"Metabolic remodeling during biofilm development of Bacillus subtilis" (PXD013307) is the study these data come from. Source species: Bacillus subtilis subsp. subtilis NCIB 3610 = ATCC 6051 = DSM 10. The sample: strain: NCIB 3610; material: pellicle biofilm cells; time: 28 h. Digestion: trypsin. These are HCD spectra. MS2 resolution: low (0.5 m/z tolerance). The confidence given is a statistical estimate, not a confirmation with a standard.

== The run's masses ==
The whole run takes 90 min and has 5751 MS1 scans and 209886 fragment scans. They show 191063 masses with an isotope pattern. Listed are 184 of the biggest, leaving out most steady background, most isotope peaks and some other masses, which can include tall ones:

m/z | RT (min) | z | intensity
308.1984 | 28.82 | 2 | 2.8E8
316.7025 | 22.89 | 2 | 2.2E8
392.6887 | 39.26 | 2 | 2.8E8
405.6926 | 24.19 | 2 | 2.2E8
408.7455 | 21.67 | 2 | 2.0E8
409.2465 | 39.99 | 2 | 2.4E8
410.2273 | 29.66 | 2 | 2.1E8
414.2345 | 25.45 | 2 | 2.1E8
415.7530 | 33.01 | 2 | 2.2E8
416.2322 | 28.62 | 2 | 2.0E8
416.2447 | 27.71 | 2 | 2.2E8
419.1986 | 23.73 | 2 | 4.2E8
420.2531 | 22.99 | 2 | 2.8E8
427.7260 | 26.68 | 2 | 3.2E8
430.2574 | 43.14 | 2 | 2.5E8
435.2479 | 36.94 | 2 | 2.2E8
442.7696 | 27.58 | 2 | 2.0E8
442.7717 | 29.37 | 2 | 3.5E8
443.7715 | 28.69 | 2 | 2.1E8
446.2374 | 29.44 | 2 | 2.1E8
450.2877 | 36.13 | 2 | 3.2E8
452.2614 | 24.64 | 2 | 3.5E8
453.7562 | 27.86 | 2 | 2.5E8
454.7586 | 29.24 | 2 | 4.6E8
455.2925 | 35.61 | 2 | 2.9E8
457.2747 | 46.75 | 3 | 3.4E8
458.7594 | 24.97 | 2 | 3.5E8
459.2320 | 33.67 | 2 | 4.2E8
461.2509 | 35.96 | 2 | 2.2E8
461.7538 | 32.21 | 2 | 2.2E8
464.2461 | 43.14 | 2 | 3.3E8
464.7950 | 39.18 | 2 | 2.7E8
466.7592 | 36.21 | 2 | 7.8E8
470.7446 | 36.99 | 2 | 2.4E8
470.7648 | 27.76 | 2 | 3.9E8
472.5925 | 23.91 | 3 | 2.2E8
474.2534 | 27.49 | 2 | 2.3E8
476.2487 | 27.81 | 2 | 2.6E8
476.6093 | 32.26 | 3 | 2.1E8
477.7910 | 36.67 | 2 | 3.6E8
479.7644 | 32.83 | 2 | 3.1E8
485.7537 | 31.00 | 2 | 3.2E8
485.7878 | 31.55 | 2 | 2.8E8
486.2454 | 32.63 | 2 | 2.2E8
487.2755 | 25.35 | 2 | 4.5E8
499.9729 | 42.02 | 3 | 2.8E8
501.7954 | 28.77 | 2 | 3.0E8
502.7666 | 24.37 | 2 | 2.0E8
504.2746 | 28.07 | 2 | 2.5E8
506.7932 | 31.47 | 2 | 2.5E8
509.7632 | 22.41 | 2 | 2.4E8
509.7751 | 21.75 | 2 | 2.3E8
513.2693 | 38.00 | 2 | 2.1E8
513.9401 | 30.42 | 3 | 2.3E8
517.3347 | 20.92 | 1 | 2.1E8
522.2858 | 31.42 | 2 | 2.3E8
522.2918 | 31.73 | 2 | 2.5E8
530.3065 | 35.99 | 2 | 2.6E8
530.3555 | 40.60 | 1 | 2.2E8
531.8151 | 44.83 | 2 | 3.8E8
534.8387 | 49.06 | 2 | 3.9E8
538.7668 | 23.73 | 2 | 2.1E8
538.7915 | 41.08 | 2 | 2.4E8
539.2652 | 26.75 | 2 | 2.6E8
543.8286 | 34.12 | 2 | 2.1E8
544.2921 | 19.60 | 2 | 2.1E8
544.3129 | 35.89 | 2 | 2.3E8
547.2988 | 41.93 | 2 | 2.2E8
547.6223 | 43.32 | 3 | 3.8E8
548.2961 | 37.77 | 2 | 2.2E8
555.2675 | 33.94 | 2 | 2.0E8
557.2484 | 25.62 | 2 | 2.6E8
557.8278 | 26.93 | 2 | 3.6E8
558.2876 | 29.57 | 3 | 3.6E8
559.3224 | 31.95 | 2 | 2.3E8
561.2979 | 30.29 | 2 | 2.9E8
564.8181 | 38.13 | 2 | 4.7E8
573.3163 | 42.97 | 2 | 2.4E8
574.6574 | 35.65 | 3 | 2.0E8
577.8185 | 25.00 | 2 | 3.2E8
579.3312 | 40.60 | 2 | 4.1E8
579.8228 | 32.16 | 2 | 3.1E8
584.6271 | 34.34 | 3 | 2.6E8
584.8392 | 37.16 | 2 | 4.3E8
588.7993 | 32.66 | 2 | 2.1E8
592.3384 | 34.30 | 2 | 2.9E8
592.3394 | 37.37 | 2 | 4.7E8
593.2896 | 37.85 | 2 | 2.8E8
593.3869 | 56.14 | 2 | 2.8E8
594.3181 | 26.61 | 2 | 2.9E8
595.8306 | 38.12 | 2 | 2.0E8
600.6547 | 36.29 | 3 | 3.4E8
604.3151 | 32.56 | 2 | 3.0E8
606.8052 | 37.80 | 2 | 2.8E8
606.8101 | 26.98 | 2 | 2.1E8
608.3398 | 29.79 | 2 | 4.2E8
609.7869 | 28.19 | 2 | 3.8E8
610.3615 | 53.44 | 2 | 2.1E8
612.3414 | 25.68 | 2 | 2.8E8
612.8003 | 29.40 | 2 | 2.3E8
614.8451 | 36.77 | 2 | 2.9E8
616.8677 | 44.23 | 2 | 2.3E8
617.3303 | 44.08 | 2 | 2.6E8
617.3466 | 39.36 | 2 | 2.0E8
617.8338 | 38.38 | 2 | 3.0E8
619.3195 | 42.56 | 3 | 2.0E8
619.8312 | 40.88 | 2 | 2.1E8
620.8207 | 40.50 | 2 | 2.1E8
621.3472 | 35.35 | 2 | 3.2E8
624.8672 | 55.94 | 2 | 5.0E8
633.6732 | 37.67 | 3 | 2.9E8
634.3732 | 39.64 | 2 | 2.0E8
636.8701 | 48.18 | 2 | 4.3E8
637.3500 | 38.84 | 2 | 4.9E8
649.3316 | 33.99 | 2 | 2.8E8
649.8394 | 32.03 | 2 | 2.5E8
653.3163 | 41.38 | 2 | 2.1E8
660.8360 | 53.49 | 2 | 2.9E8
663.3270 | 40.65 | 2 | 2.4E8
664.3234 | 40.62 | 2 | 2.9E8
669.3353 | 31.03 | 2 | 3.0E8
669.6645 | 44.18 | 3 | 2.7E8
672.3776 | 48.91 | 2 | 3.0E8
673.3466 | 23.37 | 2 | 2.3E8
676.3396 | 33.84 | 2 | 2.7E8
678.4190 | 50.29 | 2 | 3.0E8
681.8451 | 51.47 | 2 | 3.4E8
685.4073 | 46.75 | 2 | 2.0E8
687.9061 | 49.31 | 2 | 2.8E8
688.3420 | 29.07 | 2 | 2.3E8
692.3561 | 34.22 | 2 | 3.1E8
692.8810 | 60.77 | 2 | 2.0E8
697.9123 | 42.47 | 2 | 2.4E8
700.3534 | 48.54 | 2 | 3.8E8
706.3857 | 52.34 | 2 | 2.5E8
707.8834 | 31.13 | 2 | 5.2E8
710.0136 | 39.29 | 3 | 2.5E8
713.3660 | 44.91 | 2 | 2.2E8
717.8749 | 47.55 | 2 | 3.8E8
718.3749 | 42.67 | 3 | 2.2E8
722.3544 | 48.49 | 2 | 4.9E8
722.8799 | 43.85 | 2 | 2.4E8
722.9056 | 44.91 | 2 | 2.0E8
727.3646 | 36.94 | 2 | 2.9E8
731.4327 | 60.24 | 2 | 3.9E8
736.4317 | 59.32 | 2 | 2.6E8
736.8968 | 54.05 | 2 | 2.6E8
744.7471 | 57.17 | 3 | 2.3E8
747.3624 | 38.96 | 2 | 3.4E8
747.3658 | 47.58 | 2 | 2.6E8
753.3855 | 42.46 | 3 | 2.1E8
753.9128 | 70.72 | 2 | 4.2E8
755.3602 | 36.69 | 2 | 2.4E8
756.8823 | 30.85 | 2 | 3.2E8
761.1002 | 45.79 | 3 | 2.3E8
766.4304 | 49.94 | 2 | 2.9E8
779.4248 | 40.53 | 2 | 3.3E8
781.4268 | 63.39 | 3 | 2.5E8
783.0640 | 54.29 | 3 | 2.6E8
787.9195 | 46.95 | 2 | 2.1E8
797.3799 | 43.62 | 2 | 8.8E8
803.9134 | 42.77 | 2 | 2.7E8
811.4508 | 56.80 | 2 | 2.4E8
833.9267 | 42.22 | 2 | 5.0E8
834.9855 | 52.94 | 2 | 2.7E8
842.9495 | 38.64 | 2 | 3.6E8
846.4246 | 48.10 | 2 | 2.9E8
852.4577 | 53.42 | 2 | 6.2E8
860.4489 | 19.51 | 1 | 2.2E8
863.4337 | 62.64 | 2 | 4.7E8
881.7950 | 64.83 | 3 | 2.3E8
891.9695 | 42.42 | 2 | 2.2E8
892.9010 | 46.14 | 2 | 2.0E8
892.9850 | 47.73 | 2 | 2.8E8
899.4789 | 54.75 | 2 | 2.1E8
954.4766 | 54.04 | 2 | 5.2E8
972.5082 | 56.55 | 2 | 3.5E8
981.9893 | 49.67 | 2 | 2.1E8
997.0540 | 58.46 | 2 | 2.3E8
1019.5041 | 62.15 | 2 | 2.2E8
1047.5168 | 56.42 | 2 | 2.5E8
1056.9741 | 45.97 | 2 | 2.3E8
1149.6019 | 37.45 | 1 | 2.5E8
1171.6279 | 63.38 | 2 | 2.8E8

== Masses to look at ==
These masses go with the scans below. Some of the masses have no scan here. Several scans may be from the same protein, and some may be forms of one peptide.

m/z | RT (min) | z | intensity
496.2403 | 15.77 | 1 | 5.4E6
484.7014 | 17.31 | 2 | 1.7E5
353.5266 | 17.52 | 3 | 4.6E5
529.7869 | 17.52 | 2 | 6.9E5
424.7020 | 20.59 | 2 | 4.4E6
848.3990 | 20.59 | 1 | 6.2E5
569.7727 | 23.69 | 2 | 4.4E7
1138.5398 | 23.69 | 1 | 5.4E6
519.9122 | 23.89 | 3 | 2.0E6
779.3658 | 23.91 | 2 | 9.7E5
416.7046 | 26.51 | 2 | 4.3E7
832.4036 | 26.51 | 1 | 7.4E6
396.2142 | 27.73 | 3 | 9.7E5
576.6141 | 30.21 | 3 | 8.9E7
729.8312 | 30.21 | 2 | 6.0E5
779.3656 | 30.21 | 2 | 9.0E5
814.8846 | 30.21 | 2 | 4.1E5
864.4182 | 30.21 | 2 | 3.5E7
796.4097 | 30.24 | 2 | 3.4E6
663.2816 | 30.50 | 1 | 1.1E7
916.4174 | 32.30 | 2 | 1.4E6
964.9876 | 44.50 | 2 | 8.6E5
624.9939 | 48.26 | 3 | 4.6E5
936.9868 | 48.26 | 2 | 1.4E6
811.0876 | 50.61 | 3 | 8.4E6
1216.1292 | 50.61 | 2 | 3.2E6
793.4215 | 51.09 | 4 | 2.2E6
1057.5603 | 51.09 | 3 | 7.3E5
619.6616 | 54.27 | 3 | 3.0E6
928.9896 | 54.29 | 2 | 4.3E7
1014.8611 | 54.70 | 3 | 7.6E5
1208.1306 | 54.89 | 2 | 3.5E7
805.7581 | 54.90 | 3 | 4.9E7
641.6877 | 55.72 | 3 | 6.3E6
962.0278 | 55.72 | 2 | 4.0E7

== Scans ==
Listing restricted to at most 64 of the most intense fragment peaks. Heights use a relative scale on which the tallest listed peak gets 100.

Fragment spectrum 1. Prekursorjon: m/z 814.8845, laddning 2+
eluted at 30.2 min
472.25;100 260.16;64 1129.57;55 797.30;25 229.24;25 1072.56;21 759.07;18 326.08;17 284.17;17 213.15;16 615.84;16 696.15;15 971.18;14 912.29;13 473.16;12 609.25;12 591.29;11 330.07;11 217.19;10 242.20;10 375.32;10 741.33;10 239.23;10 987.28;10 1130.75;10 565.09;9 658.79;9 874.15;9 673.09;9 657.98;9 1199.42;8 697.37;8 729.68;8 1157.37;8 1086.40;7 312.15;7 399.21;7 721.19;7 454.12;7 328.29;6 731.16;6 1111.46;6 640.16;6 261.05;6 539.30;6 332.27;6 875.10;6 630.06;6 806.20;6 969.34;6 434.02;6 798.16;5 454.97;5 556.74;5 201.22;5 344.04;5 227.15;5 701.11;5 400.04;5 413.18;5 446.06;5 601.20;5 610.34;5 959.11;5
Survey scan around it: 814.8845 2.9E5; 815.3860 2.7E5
Labelled peaks:
ion	m/z
y2	260.16
y3	375.32
y4	472.25
y5	609.25
y6	696.15
y7	797.30
y8	912.29
y9	1072.56
y10	1129.57
y11 2+	615.84
b3	284.17
b4	399.21
b11	1157.37
y2-H2O	242.20
y4-H2O	454.12
y5-H2O	591.29
y10-H2O	1111.46
b6-H2O	539.30
y4 M+1	473.16
y5 M+1	610.34
y7 M+1	798.16
y10 M+1	1130.75
Ranked matches:
1. AVLDTGC(+57.02)DTSHPDLK, 0.99
From: Major intracellular serine protease (isp, P11018)

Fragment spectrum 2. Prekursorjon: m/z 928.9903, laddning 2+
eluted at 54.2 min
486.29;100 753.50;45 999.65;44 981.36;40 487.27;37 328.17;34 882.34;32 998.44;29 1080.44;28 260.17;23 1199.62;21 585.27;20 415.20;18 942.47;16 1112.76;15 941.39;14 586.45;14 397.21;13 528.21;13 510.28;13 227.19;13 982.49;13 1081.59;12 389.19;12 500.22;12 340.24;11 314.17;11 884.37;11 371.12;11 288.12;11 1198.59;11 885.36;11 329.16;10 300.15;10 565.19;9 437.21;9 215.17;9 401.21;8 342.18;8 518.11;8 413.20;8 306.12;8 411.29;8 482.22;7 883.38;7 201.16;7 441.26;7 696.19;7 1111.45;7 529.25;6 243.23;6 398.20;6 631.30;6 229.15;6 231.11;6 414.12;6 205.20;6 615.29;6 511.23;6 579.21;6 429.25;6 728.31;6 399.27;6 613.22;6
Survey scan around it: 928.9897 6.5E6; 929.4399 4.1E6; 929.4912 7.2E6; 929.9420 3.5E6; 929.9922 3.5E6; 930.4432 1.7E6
Labelled peaks:
ion	m/z
y2	260.17
y3	389.19
y4	486.29
y5	585.27
y8	884.37
y9	941.39
y10	998.44
y11	1111.45
y12	1198.59
b2	215.17
b3	328.17
b4	441.26
b5	528.21
y2-NH3	243.23
y3-H2O	371.12
b5-H2O	510.28
b7-H2O	728.31
a3	300.15
a4	413.20
a5	500.22
a6	631.30
y4 M+1	487.27
Ranked matches:
1. VDIISMSLGGPSDVPELK, 0.98
From: Major intracellular serine protease (isp, P11018)

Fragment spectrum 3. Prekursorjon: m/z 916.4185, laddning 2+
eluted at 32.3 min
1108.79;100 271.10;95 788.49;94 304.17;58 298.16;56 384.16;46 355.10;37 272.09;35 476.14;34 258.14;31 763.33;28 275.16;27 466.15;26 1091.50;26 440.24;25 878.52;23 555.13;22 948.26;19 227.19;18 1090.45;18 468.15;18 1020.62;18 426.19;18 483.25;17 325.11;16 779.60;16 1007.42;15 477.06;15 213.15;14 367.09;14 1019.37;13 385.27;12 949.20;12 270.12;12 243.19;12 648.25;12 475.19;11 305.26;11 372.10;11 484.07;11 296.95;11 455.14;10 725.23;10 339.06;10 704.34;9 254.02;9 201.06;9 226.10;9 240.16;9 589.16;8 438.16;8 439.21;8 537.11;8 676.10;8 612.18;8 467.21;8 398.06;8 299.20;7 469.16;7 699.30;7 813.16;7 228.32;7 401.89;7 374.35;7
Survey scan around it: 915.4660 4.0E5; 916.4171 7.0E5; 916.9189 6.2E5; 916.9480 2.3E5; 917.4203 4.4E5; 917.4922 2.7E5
Labelled peaks:
ion	m/z
y2	304.17
y4	476.14
y6	648.25
y9	948.26
y10	1019.37
y11	1090.45
b3	271.10
b4	384.16
b5	483.25
b3-NH3	254.02
b4-NH3	367.09
a3	243.19
b7-NH3 or y14 2+	725.23
b4 M+1	385.27
y4 M+1	477.06
y9 M+1	949.20
Ranked matches:
1. NGVLVVC(+57.02)AAGNEGDGDER, 0.99
From: Major intracellular serine protease (isp, P11018)

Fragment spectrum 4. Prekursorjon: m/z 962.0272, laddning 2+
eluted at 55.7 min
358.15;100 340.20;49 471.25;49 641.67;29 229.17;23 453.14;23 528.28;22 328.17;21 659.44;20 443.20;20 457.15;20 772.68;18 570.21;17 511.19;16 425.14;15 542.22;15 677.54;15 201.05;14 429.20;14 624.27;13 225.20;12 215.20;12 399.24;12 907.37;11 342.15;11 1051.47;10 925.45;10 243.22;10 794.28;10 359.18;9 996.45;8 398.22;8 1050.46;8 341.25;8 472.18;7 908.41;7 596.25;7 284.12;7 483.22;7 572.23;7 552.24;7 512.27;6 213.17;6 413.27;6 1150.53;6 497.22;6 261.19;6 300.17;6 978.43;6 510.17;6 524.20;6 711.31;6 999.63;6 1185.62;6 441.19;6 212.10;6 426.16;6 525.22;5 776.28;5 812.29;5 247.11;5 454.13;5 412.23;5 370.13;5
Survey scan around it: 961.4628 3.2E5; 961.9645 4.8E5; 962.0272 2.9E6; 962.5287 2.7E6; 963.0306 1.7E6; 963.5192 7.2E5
Labelled peaks:
ion	m/z
y2	261.19
y5	572.23
y6	659.44
y7	772.68
y9	999.63
y11	1185.62
y13 2+	677.54
b2	243.22
b5	570.21
b2-H2O	225.20
b5-H2O	552.24
a2	215.20
a4	443.20
a5	542.22
b3-H2O or y3-H2O	340.20
y3 or b3	358.15
b4-H2O or y4-H2O	453.14
y4 or b4	471.25
Ranked matches:
1. EIDLVAPGENILSTLPNK, 0.95
From: Major intracellular serine protease (isp, P11018)

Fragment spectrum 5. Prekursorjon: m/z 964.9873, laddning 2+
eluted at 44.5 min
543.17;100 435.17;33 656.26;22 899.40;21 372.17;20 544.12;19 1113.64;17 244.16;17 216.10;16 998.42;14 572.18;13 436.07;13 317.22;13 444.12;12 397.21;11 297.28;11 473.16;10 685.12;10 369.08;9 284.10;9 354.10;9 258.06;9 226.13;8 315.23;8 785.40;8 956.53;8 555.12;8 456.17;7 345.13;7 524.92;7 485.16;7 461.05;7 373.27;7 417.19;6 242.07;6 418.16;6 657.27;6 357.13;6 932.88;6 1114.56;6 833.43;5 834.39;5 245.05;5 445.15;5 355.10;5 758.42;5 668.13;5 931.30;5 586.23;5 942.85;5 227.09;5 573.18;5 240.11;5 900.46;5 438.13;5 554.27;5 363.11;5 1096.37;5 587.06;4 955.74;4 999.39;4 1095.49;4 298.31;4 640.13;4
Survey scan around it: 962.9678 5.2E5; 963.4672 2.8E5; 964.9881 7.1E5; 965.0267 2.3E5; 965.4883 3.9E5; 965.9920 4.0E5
Labelled peaks:
ion	m/z
y3	317.22
y5	543.17
y6	656.26
y7	785.40
y8	899.40
y9	998.42
y10	1113.64
b3	315.23
b4	444.12
b5	572.18
b6	685.12
b8	931.30
y2-H2O	242.07
y10-H2O	1095.49
b5-H2O	554.27
b5-NH3	555.12
b6-NH3	668.13
b5 M+1	573.18
y8 M+1	900.46
y9 M+1	999.39
y10 M+1	1114.56
Ranked matches:
1. VTNEQIMDVNELPEGIK, 0.99
From: Major intracellular serine protease (isp, P11018)

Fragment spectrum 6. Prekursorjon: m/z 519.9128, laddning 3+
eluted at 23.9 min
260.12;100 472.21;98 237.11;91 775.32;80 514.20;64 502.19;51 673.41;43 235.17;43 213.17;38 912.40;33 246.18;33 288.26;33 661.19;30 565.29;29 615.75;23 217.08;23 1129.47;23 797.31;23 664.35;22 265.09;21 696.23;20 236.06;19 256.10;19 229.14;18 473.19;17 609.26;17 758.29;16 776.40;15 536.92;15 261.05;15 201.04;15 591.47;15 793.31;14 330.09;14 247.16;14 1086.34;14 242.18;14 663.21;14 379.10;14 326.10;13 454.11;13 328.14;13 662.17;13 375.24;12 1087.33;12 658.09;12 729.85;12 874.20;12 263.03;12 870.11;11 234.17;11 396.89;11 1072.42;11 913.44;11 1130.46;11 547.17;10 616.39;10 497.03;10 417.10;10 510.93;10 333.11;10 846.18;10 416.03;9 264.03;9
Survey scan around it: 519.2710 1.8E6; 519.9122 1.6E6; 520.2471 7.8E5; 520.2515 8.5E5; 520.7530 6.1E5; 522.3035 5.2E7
Relative to scan 1, the neutral mass is about 71.04 Da lighter. Shared peaks include scan 1's y4, y5, y6, y7, y8, y9, y10 and y11 2+. Moved by the same mass: that scan's b3 to 213.17 (b2 here), b4 to 328.14 (b3 here), b11 to 1086.34 (b10 here).
Labelled peaks:
ion	m/z
y2	260.12
y3	375.24
y4	472.21
y4 2+	237.11
y5	609.26
y6	696.23
y7	797.31
y8	912.40
y9	1072.42
y9 2+	536.92
y10	1129.47
y10 2+	565.29
y11 2+	615.75
y12 2+	673.41
y13 2+	729.85
b2	213.17
b3	328.14
b10	1086.34
y2-H2O	242.18
prec-H2O 3+	514.20
y4 M+1	473.19
y8 M+1	913.44
y10 M+1	1130.46
Ranked matches:
1. VLDTGC(+57.02)DTSHPDLK, 0.99
From: Major intracellular serine protease (isp, P11018)

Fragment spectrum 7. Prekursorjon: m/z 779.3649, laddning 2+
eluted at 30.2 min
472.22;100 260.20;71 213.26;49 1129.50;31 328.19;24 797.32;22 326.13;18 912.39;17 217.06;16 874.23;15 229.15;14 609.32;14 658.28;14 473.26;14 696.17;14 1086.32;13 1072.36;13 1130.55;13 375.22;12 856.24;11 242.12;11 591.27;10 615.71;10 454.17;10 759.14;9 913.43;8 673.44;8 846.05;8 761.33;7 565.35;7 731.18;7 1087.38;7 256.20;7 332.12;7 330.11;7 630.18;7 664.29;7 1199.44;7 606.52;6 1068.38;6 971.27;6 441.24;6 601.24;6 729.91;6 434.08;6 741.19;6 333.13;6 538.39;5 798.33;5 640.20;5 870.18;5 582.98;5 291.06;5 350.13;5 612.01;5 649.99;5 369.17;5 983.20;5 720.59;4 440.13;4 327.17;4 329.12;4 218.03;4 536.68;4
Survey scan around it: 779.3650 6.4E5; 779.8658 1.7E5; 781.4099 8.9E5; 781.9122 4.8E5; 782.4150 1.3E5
The same neutral mass as scan 6, at another charge, but 6 min later. The peaks in common include that scan's y8, y9, y9 2+, y10, y10 2+, y11 2+, y12 2+ and y13 2+.
Labelled peaks:
ion	m/z
y2	260.20
y3	375.22
y4	472.22
y5	609.32
y7	797.32
y8	912.39
y9	1072.36
y9 2+	536.68
y10	1129.50
y10 2+	565.35
y11 2+	615.71
y12 2+	673.44
y13 2+	729.91
b2	213.26
b3	328.19
b7	761.33
b10	1086.32
y2-H2O	242.12
y4-H2O	454.17
y5-H2O	591.27
b10-H2O	1068.38
y4 M+1	473.26
y7 M+1	798.33
y8 M+1	913.43
b10 M+1	1087.38
y10 M+1	1130.55
Ranked matches:
1. VLDTGC(+57.02)DTSHPDLK, 0.99
From: Major intracellular serine protease (isp, P11018)

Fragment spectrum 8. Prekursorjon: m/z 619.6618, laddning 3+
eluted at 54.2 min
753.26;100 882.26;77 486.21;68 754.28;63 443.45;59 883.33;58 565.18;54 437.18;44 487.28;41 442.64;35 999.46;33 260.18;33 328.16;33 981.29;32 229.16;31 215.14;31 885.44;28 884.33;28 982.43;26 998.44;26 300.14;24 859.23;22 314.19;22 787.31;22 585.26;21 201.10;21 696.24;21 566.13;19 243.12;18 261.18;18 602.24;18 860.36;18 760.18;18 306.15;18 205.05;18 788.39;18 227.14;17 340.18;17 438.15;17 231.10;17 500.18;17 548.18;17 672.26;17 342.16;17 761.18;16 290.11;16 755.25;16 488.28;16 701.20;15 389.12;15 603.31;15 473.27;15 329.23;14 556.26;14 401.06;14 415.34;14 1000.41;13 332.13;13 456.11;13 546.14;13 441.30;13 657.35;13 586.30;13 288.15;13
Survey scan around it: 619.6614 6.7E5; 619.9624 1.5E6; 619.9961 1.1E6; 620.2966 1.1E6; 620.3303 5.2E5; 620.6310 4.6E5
Same neutral mass as scan 2, in a different charge state and at about the same time. Shared peaks include that scan's b2, b3, b4, y2, y3, y4, y5 and y10.
Labelled peaks:
ion	m/z
y2	260.18
y3	389.12
y4	486.21
y5	585.26
y7	787.31
y8 2+	442.64
y10	998.44
y11 2+	556.26
b2	215.14
b3	328.16
b4	441.30
y2-NH3	243.12
a3	300.14
y10 2+ or a5	500.18
Ranked matches:
1. VDIISMSLGGPSDVPELK, 0.99
From: Major intracellular serine protease (isp, P11018)

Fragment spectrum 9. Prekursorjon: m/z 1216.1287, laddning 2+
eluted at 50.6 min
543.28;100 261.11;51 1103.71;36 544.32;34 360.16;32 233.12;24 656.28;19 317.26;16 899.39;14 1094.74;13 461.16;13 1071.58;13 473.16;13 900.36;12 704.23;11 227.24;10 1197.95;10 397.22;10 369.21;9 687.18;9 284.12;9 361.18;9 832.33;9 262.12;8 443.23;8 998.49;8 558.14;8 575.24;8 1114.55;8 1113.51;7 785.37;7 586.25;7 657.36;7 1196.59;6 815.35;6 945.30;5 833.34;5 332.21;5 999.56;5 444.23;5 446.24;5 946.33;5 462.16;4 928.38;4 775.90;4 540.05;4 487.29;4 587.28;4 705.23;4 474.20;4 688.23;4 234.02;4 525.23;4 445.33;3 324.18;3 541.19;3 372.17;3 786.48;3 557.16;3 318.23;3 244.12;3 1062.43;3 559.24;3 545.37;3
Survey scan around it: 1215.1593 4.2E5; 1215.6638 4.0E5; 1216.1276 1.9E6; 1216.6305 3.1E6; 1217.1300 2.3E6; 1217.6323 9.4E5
Relative to scan 5, this peptide measures about 502.28 Da heavier. Recurring here: scan 5's y3, y5, y6, y7, y8, y9 and y10.
Labelled peaks:
ion	m/z
y3	317.26
y4	446.24
y5	543.28
y6	656.28
y7	785.37
y8	899.39
y9	998.49
y10	1113.51
b2	227.24
b3	324.18
b4	487.29
b5	586.25
y5-H2O	525.23
b6 or y12 2+	687.18
y5 M+1	544.32
y6 M+1	657.36
y7 M+1	786.48
y9 M+1	999.56
Ranked matches:
1. LIPYVTNEQIM(+15.99)DVNELPEGIK, 0.99
From: Major intracellular serine protease (isp, P11018)

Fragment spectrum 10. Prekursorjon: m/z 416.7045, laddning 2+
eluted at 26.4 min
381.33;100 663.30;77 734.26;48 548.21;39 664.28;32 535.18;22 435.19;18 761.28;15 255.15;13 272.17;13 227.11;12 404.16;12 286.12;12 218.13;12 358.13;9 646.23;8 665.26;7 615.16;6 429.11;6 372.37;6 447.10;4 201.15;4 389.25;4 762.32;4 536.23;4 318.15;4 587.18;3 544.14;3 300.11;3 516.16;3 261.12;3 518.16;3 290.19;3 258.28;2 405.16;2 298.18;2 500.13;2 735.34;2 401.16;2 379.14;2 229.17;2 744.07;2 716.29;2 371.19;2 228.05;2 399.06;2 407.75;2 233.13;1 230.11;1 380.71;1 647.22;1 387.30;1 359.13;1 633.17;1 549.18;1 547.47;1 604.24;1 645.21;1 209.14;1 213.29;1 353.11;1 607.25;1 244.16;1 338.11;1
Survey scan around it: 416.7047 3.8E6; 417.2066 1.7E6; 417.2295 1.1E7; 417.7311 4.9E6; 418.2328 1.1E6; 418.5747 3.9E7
Labelled peaks:
ion	m/z
y2	218.13
y3	404.16
y4	535.18
y5	664.28
y6	761.28
y6 2+	381.33
b3	298.18
b4	429.11
b5	615.16
y2-NH3	201.15
y4-NH3	518.16
y5-H2O	646.23
a4	401.16
a5	587.18
y3 M+1	405.16
y4 M+1	536.23
y5 M+1	665.26
y6 M+1	762.32
Ranked matches:
1. APEMWAK, 0.99
From: Major intracellular serine protease (isp, P11018)

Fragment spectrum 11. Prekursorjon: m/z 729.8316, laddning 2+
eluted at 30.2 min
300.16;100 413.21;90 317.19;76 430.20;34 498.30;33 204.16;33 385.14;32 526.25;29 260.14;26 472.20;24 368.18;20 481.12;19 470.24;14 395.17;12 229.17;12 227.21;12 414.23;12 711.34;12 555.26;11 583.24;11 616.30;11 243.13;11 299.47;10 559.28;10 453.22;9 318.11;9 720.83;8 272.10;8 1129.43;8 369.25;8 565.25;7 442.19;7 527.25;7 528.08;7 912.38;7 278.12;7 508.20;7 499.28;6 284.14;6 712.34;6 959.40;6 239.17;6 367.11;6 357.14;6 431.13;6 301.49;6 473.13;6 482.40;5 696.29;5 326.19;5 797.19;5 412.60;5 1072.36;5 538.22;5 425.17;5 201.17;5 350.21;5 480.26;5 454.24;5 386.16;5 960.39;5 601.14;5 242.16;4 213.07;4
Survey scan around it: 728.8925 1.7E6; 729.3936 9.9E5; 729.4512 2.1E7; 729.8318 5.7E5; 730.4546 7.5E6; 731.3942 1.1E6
Compared with scan 7, the neutral mass is about 99.07 Da lighter. The two peak together, so the shorter may have broken off the longer in the ion source. The peaks in common include that scan's y2, y4, y8, y9, y10 and y10 2+. Moved by the same mass: that scan's b3 to 229.17 (b2 here).
Labelled peaks:
ion	m/z
y2	260.14
y4	472.20
y6	696.29
y8	912.38
y9	1072.36
y10	1129.43
y10 2+	565.25
b2	229.17
y2-H2O	242.16
y2-NH3	243.13
y3-H2O	357.14
a2	201.17
a9	959.40
prec-H2O 2+	720.83
y4 M+1	473.13
Ranked matches:
1. LDTGC(+57.02)DTSHPDLK, 0.90
From: Major intracellular serine protease (isp, P11018)

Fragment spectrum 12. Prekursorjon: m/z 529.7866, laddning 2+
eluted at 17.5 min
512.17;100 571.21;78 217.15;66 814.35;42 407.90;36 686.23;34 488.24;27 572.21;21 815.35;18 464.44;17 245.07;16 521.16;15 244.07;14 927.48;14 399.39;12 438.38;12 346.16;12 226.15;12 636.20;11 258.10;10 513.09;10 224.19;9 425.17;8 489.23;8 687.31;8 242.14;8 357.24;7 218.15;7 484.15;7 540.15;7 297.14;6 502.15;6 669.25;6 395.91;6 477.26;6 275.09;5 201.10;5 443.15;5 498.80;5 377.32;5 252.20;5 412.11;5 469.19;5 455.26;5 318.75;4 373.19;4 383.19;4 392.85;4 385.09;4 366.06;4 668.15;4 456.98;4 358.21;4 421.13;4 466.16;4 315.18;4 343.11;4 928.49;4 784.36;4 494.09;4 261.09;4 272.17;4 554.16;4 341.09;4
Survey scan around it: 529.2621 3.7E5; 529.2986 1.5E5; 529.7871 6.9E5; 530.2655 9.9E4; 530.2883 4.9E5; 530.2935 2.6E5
Labelled peaks:
ion	m/z
y2	275.09
y3	346.16
y5	571.21
y6	686.23
y7	814.35
y7 2+	407.90
y8	927.48
y8 2+	464.44
b2	245.07
b3	373.19
b4	488.24
b7	784.36
y2-NH3	258.10
y6-NH3	669.25
a2	217.15
b4 M+1	489.23
y5 M+1	572.21
y6 M+1	687.31
y7 M+1	815.35
y8 M+1	928.49
Ranked matches:
1. MLKDPQAQK, 0.99
From: Uncharacterized protein YjlC (yjlC, O34633)

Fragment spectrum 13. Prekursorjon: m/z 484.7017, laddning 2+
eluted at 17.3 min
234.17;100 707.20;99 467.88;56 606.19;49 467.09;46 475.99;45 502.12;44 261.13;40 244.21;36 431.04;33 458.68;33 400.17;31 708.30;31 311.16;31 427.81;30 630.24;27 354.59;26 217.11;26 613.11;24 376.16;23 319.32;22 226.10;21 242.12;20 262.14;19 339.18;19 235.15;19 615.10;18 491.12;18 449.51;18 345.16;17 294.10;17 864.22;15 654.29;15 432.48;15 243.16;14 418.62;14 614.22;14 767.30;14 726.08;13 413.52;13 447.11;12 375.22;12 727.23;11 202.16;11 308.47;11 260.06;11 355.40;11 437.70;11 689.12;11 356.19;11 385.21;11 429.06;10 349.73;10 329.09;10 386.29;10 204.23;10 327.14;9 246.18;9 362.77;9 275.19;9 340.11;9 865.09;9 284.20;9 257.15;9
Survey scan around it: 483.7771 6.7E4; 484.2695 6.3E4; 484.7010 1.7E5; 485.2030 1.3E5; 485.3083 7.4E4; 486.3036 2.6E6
Labelled peaks:
ion	m/z
y2	204.23
y3	261.13
y4	376.16
y5	491.12
y5 2+	246.18
y6	606.19
y7	707.20
y8 2+	427.81
b2	262.14
b3-H2O	345.16
a2	234.17
prec-H2O 2+	475.99
Ranked matches:
1. NFTDDDGGK, 0.99
From: Major intracellular serine protease (isp, P11018)

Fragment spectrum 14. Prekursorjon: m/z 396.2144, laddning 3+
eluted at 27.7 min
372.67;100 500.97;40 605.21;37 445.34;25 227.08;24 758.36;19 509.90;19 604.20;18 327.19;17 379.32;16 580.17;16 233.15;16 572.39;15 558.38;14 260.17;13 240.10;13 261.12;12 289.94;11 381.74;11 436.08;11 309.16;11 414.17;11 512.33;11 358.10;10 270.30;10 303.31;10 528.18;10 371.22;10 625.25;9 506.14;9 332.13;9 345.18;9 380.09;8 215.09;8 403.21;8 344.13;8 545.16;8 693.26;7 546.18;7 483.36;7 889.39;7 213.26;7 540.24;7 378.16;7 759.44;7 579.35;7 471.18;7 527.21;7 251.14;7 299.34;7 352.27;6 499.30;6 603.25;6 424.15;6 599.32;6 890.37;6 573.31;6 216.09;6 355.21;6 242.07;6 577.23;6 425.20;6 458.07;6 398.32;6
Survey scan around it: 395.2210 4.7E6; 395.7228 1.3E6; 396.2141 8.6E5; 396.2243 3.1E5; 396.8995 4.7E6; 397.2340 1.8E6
Compared with scan 10, the neutral mass is about 354.23 Da heavier. Shifted by that mass, divided by the ion's charge: that scan's y2 to 572.39 (y5 here), y3 to 758.36 (y6 here), y4 to 889.39 (y7 here), y6 2+ to 558.38 (y9 2+ here).
Labelled peaks:
ion	m/z
y3	303.31
y5	572.39
y6	758.36
y7	889.39
y7 2+	445.34
y8 2+	509.90
y9 2+	558.38
y9 3+	372.67
b8 2+	471.18
y4 or y8-H2O 2+	500.97
y5 M+1	573.31
y6 M+1	759.44
Ranked matches:
1. APEMWAK(+70.04)GVK, 0.80
2. APEMWAKGVK(+70.04), 0.05
3. something else, 0.15
The peaks do not settle the modification site.
From: Major intracellular serine protease (isp, P11018)

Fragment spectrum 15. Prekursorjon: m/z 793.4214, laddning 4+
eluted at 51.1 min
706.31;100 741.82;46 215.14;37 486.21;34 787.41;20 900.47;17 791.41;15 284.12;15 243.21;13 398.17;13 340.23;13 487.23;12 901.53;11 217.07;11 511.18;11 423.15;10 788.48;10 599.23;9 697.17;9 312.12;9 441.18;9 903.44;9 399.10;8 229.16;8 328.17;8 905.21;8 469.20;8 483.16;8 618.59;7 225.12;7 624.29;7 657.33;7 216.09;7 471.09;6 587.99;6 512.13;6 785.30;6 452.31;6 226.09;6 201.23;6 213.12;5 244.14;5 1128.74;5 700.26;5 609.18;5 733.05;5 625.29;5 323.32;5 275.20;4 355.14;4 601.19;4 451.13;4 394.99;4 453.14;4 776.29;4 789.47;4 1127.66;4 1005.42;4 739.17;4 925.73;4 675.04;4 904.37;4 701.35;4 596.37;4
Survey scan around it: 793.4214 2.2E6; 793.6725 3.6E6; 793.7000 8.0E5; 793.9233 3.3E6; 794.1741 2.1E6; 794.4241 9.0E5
Labelled peaks:
ion	m/z
y2	275.20
y4	486.21
y5	599.23
y7	787.41
y8	900.47
y10	1127.66
y12 2+	657.33
y13 2+	706.31
y14 2+	741.82
y15 2+	791.41
y17 2+	905.21
b2	243.21
y4-NH3	469.20
b2-H2O	225.12
b3-H2O	312.12
b4-H2O	441.18
a2	215.14
y4 M+1	487.23
y7 M+1	788.48
y8 M+1	901.53
Ranked matches:
1. ELSEFSNANKEIDLVAPGENILSTLPNKK, 0.99
From: Major intracellular serine protease (isp, P11018)

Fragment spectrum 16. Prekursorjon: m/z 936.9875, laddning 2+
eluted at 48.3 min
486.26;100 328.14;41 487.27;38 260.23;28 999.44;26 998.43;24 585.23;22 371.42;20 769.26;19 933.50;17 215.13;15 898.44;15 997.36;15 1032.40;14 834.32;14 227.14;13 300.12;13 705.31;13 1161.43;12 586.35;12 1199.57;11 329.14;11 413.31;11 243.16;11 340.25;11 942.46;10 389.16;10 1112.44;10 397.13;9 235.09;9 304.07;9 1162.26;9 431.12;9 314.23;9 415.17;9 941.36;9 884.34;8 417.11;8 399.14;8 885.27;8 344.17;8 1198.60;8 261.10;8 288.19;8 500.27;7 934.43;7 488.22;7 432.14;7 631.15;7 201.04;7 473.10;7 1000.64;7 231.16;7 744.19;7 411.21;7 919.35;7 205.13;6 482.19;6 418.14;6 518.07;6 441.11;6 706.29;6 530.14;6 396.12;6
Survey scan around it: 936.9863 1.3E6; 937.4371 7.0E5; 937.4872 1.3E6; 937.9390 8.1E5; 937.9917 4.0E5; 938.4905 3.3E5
Against scan 2, the neutral mass is about 15.99 Da heavier. The peaks in common include scan 2's y2, y3, y4, y5, y8, y9, y10 and y12.
Labelled peaks:
ion	m/z
y2	260.23
y3	389.16
y4	486.26
y5	585.23
y8	884.34
y9	941.36
y10	998.43
y12	1198.60
b2	215.13
b3	328.14
b4	441.11
y2-NH3	243.16
b7-H2O	744.19
a3	300.12
a4	413.31
a5	500.27
y4 M+1	487.27
Ranked matches:
1. VDIISM(+15.99)SLGGPSDVPELK, 0.99
From: Major intracellular serine protease (isp, P11018)

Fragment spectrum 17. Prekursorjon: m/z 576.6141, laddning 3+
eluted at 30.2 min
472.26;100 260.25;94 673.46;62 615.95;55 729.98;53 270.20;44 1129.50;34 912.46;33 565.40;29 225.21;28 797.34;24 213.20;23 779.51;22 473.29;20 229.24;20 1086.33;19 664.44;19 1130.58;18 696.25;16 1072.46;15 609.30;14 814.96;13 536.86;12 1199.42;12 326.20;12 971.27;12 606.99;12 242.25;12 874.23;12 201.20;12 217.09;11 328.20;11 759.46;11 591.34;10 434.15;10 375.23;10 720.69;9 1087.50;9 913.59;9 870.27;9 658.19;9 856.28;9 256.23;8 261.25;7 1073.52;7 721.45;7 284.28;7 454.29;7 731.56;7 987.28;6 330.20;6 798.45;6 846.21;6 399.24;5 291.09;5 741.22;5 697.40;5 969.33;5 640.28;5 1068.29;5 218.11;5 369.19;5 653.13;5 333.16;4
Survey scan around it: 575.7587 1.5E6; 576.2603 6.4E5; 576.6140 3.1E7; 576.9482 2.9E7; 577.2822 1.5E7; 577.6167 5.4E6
Against scan 1, this peptide measures about 99.07 Da heavier. The two peak together, so the shorter may have broken off the longer in the ion source. Recurring here: scan 1's y4, y5, y6, y7, y8, y9, y10 and y11 2+.
Labelled peaks:
ion	m/z
y2	260.25
y3	375.23
y4	472.26
y5	609.30
y6	696.25
y7	797.34
y7 2+	399.24
y8	912.46
y9	1072.46
y9 2+	536.86
y10	1129.50
y10 2+	565.40
y11 2+	615.95
y12 2+	673.46
y13 2+	729.98
y14 2+	779.51
y15 2+	814.96
b3	270.20
y4-H2O	454.29
y5-H2O	591.34
y11-H2O 2+	606.99
y12-H2O 2+	664.44
a3 or y2-H2O	242.25
y4 M+1	473.29
y6 M+1	697.40
y8 M+1	913.59
y9 M+1	1073.52
y10 M+1	1130.58
Ranked matches:
1. VAVLDTGC(+57.02)DTSHPDLK, 0.99
From: Major intracellular serine protease (isp, P11018)

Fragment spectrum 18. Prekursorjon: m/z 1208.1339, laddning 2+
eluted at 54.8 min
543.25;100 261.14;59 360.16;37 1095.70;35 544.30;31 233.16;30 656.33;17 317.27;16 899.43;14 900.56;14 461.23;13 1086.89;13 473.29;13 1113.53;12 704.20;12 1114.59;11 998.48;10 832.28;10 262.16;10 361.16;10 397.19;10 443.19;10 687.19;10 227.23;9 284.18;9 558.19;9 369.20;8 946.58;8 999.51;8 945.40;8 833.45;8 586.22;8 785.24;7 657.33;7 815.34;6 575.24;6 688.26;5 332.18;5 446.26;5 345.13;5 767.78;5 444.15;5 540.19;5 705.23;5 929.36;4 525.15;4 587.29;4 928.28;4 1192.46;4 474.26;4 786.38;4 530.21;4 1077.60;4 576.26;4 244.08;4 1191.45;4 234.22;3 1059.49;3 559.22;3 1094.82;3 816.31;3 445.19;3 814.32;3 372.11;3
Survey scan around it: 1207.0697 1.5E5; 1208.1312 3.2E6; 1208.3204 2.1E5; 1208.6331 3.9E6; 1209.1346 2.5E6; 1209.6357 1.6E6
Against scan 9, this peptide measures about 15.99 Da lighter. Recurring here: scan 9's y3, y4, y5, y6, y7, y8, y9 and y10.
Labelled peaks:
ion	m/z
y3	317.27
y4	446.26
y5	543.25
y6	656.33
y7	785.24
y8	899.43
y9	998.48
y10	1113.53
b2	227.23
b5	586.22
y5-H2O	525.15
y5 M+1	544.30
y6 M+1	657.33
y7 M+1	786.38
y9 M+1	999.51
Ranked matches:
1. LIPYVTNEQIMDVNELPEGIK, 0.99
From: Major intracellular serine protease (isp, P11018)

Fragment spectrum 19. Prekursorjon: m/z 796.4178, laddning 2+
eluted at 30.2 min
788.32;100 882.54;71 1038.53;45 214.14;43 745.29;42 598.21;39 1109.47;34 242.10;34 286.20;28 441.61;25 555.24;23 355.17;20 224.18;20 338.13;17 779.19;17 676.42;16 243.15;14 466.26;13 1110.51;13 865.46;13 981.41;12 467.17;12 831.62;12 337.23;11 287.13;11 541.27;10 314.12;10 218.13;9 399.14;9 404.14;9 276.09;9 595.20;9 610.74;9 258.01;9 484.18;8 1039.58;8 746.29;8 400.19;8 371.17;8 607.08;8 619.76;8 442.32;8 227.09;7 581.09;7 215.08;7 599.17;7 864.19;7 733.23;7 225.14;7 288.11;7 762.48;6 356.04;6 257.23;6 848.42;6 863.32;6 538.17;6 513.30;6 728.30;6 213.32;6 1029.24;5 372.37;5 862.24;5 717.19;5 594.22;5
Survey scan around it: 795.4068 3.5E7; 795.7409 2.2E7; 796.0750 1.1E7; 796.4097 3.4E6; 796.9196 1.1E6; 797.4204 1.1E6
Labelled peaks: none
Ranked matches: no reliable match

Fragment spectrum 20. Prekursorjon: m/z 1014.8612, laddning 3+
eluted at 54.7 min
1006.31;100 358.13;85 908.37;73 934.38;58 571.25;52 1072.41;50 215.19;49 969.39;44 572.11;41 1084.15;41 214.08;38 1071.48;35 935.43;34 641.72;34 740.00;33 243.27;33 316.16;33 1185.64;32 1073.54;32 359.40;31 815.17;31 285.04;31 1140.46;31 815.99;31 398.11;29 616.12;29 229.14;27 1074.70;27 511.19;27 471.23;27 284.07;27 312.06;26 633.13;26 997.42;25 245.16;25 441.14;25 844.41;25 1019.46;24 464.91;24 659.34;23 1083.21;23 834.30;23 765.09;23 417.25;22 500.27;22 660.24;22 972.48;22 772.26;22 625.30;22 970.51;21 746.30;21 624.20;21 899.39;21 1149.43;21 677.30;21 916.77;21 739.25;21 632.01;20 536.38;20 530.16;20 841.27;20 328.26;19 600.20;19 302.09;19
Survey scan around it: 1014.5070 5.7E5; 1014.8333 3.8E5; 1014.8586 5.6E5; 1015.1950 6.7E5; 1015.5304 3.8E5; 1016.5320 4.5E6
Relative to scan 15, this peptide measures about 128.09 Da lighter. Shifted by that mass, divided by the ion's charge: that scan's y4 to 358.13 (y3 here), y5 to 471.23 (y4 here), y7 to 659.34 (y6 here), y8 to 772.26 (y7 here), y14 2+ to 677.30 (y13 2+ here).
Labelled peaks:
ion	m/z
y3	358.13
y4	471.23
y6	659.34
y7	772.26
y9 2+	500.27
y11	1185.64
y13 2+	677.30
y16 2+	841.27
y20 2+	1083.21
y21 3+	746.30
y26 3+	934.38
b11 2+	625.30
b13 2+	739.25
b3-H2O	312.06
b4-H2O	441.14
a2	215.19
a3	302.09
b2 or y2-H2O	243.27
Ranked matches:
1. ELSEFSNANKEIDLVAPGENILSTLPNK, 0.99
From: Major intracellular serine protease (isp, P11018)

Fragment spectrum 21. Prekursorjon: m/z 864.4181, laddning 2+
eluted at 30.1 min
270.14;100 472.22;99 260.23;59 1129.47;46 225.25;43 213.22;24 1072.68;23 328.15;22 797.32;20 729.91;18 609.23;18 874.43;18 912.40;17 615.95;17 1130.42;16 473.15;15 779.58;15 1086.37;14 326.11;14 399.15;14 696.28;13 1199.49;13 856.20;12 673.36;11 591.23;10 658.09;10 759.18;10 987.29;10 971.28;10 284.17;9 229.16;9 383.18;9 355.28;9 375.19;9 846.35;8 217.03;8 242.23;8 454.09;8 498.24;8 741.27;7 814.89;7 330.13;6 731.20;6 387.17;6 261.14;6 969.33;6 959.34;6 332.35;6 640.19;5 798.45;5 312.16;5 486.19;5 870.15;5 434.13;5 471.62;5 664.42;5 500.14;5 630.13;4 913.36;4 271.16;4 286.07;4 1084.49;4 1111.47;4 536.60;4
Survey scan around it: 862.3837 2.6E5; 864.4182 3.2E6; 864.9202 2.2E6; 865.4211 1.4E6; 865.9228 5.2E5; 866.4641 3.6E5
Same neutral mass as scan 17, in a different charge state and at about the same time. The peaks in common include scan 17's y8, y9 2+, y10, y11 2+, y12 2+, y13 2+, y14 2+ and y15 2+.
Labelled peaks:
ion	m/z
y2	260.23
y3	375.19
y4	472.22
y5	609.23
y6	696.28
y7	797.32
y8	912.40
y9 2+	536.60
y10	1129.47
y11 2+	615.95
y12 2+	673.36
y13 2+	729.91
y14 2+	779.58
y15 2+	814.89
b3	270.14
b4	383.18
b5	498.24
y5-H2O	591.23
y10-H2O	1111.47
a4	355.28
a3 or y2-H2O	242.23
y4 M+1	473.15
y10 M+1	1130.42
Ranked matches:
1. VAVLDTGC(+57.02)DTSHPDLK, 0.99
From: Major intracellular serine protease (isp, P11018)

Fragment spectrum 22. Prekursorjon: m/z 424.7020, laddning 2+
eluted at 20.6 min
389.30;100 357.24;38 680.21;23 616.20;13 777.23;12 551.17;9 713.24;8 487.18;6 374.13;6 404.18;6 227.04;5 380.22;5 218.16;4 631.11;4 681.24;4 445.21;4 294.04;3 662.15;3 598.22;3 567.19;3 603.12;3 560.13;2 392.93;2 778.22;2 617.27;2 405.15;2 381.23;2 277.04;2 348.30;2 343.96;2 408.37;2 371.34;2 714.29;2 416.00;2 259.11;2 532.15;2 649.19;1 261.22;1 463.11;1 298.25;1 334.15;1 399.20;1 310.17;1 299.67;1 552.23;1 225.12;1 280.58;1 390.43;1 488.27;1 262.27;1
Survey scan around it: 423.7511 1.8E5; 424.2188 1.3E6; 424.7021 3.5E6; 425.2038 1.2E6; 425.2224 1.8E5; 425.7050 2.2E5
Relative to scan 10, the neutral mass is about 16.00 Da heavier. Recurring here: that scan's y2 and y3. Moved by the same mass: that scan's b4 to 445.21, b5 to 631.11, y4 to 551.17, y5 to 680.21, y6 to 777.23.
Labelled peaks:
ion	m/z
y2	218.16
y3	404.18
y4	551.17
y5	680.21
y6	777.23
y6 2+	389.30
b4	445.21
b5	631.11
y5-H2O	662.15
y4 M+1	552.23
y5 M+1	681.24
y6 M+1	778.22
Ranked matches:
1. APEM(+15.99)WAK, 0.99
From: Major intracellular serine protease (isp, P11018)

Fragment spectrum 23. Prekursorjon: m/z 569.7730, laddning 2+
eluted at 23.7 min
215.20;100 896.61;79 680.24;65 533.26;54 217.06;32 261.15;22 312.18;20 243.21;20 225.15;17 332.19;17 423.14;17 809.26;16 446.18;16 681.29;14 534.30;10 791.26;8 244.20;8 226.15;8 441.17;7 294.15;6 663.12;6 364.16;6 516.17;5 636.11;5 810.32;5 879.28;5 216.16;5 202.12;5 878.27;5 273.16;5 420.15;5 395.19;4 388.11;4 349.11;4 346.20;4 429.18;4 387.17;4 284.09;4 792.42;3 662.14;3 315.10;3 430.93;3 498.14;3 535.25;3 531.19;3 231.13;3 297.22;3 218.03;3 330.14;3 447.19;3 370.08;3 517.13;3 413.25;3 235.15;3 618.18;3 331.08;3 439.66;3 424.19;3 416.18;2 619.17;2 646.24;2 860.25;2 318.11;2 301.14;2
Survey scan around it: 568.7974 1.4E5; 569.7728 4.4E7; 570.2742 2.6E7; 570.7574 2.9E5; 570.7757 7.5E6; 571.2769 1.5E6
Labelled peaks:
ion	m/z
y2	261.15
y3	332.19
y4	446.18
y5	533.26
y6	680.24
y7	809.26
y8	896.61
b2	243.21
b3	330.14
y4-NH3	429.18
y7-H2O	791.26
b2-H2O	225.15
b3-H2O	312.18
b4-H2O	441.17
a2	215.20
y4 M+1	447.19
y5 M+1	534.30
y6 M+1	681.29
y7 M+1	810.32
Ranked matches:
1. ELSEFSNANK, 0.99
From: Major intracellular serine protease (isp, P11018)

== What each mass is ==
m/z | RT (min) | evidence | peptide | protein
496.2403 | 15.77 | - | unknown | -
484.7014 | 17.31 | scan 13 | NFTDDDGGK | isp
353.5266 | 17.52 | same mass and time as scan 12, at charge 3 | MLKDPQAQK | yjlC
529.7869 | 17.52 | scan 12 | MLKDPQAQK | yjlC
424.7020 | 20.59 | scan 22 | APEM(+15.99)WAK | isp
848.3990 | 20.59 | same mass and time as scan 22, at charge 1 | APEM(+15.99)WAK | isp
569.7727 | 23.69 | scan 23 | ELSEFSNANK | isp
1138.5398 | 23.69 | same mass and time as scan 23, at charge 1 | ELSEFSNANK | isp
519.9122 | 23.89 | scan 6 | VLDTGC(+57.02)DTSHPDLK | isp
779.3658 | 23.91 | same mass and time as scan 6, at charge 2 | VLDTGC(+57.02)DTSHPDLK | isp
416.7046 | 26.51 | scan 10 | APEMWAK | isp
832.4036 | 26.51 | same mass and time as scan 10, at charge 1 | APEMWAK | isp
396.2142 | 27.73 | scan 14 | APEMWAK(+70.04)GVK (site uncertain) | isp
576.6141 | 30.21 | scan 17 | VAVLDTGC(+57.02)DTSHPDLK | isp
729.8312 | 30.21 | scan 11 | LDTGC(+57.02)DTSHPDLK | isp
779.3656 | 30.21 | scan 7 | VLDTGC(+57.02)DTSHPDLK | isp
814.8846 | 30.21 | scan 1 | AVLDTGC(+57.02)DTSHPDLK | isp
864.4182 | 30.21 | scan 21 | VAVLDTGC(+57.02)DTSHPDLK | isp
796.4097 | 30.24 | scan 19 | unknown | -
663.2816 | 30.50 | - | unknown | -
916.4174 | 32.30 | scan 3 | NGVLVVC(+57.02)AAGNEGDGDER | isp
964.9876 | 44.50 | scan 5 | VTNEQIMDVNELPEGIK | isp
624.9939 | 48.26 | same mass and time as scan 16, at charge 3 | VDIISM(+15.99)SLGGPSDVPELK | isp
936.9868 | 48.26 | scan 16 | VDIISM(+15.99)SLGGPSDVPELK | isp
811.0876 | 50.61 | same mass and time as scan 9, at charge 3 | LIPYVTNEQIM(+15.99)DVNELPEGIK | isp
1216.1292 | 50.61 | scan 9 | LIPYVTNEQIM(+15.99)DVNELPEGIK | isp
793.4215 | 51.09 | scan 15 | ELSEFSNANKEIDLVAPGENILSTLPNKK | isp
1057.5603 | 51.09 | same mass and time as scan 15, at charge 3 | ELSEFSNANKEIDLVAPGENILSTLPNKK | isp
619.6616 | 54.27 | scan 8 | VDIISMSLGGPSDVPELK | isp
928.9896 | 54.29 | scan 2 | VDIISMSLGGPSDVPELK | isp
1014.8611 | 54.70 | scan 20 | ELSEFSNANKEIDLVAPGENILSTLPNK | isp
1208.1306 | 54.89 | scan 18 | LIPYVTNEQIMDVNELPEGIK | isp
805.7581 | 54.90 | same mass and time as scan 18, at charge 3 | LIPYVTNEQIMDVNELPEGIK | isp
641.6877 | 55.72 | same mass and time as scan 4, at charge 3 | EIDLVAPGENILSTLPNK | isp
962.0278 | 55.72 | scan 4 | EIDLVAPGENILSTLPNK | isp

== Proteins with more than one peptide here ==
- Scans 1, 2, 3, 4, 5, 6, 7, 8, 9, 10, 11, 13, 14, 15, 16, 17, 18, 20, 21, 22 and 23: 15 peptides of Major intracellular serine protease (isp, P11018). These scans cover residues 7-27, 31-40, 46-61, 69-77, 143-160, 169-186 and 210-238 of its 319 residues.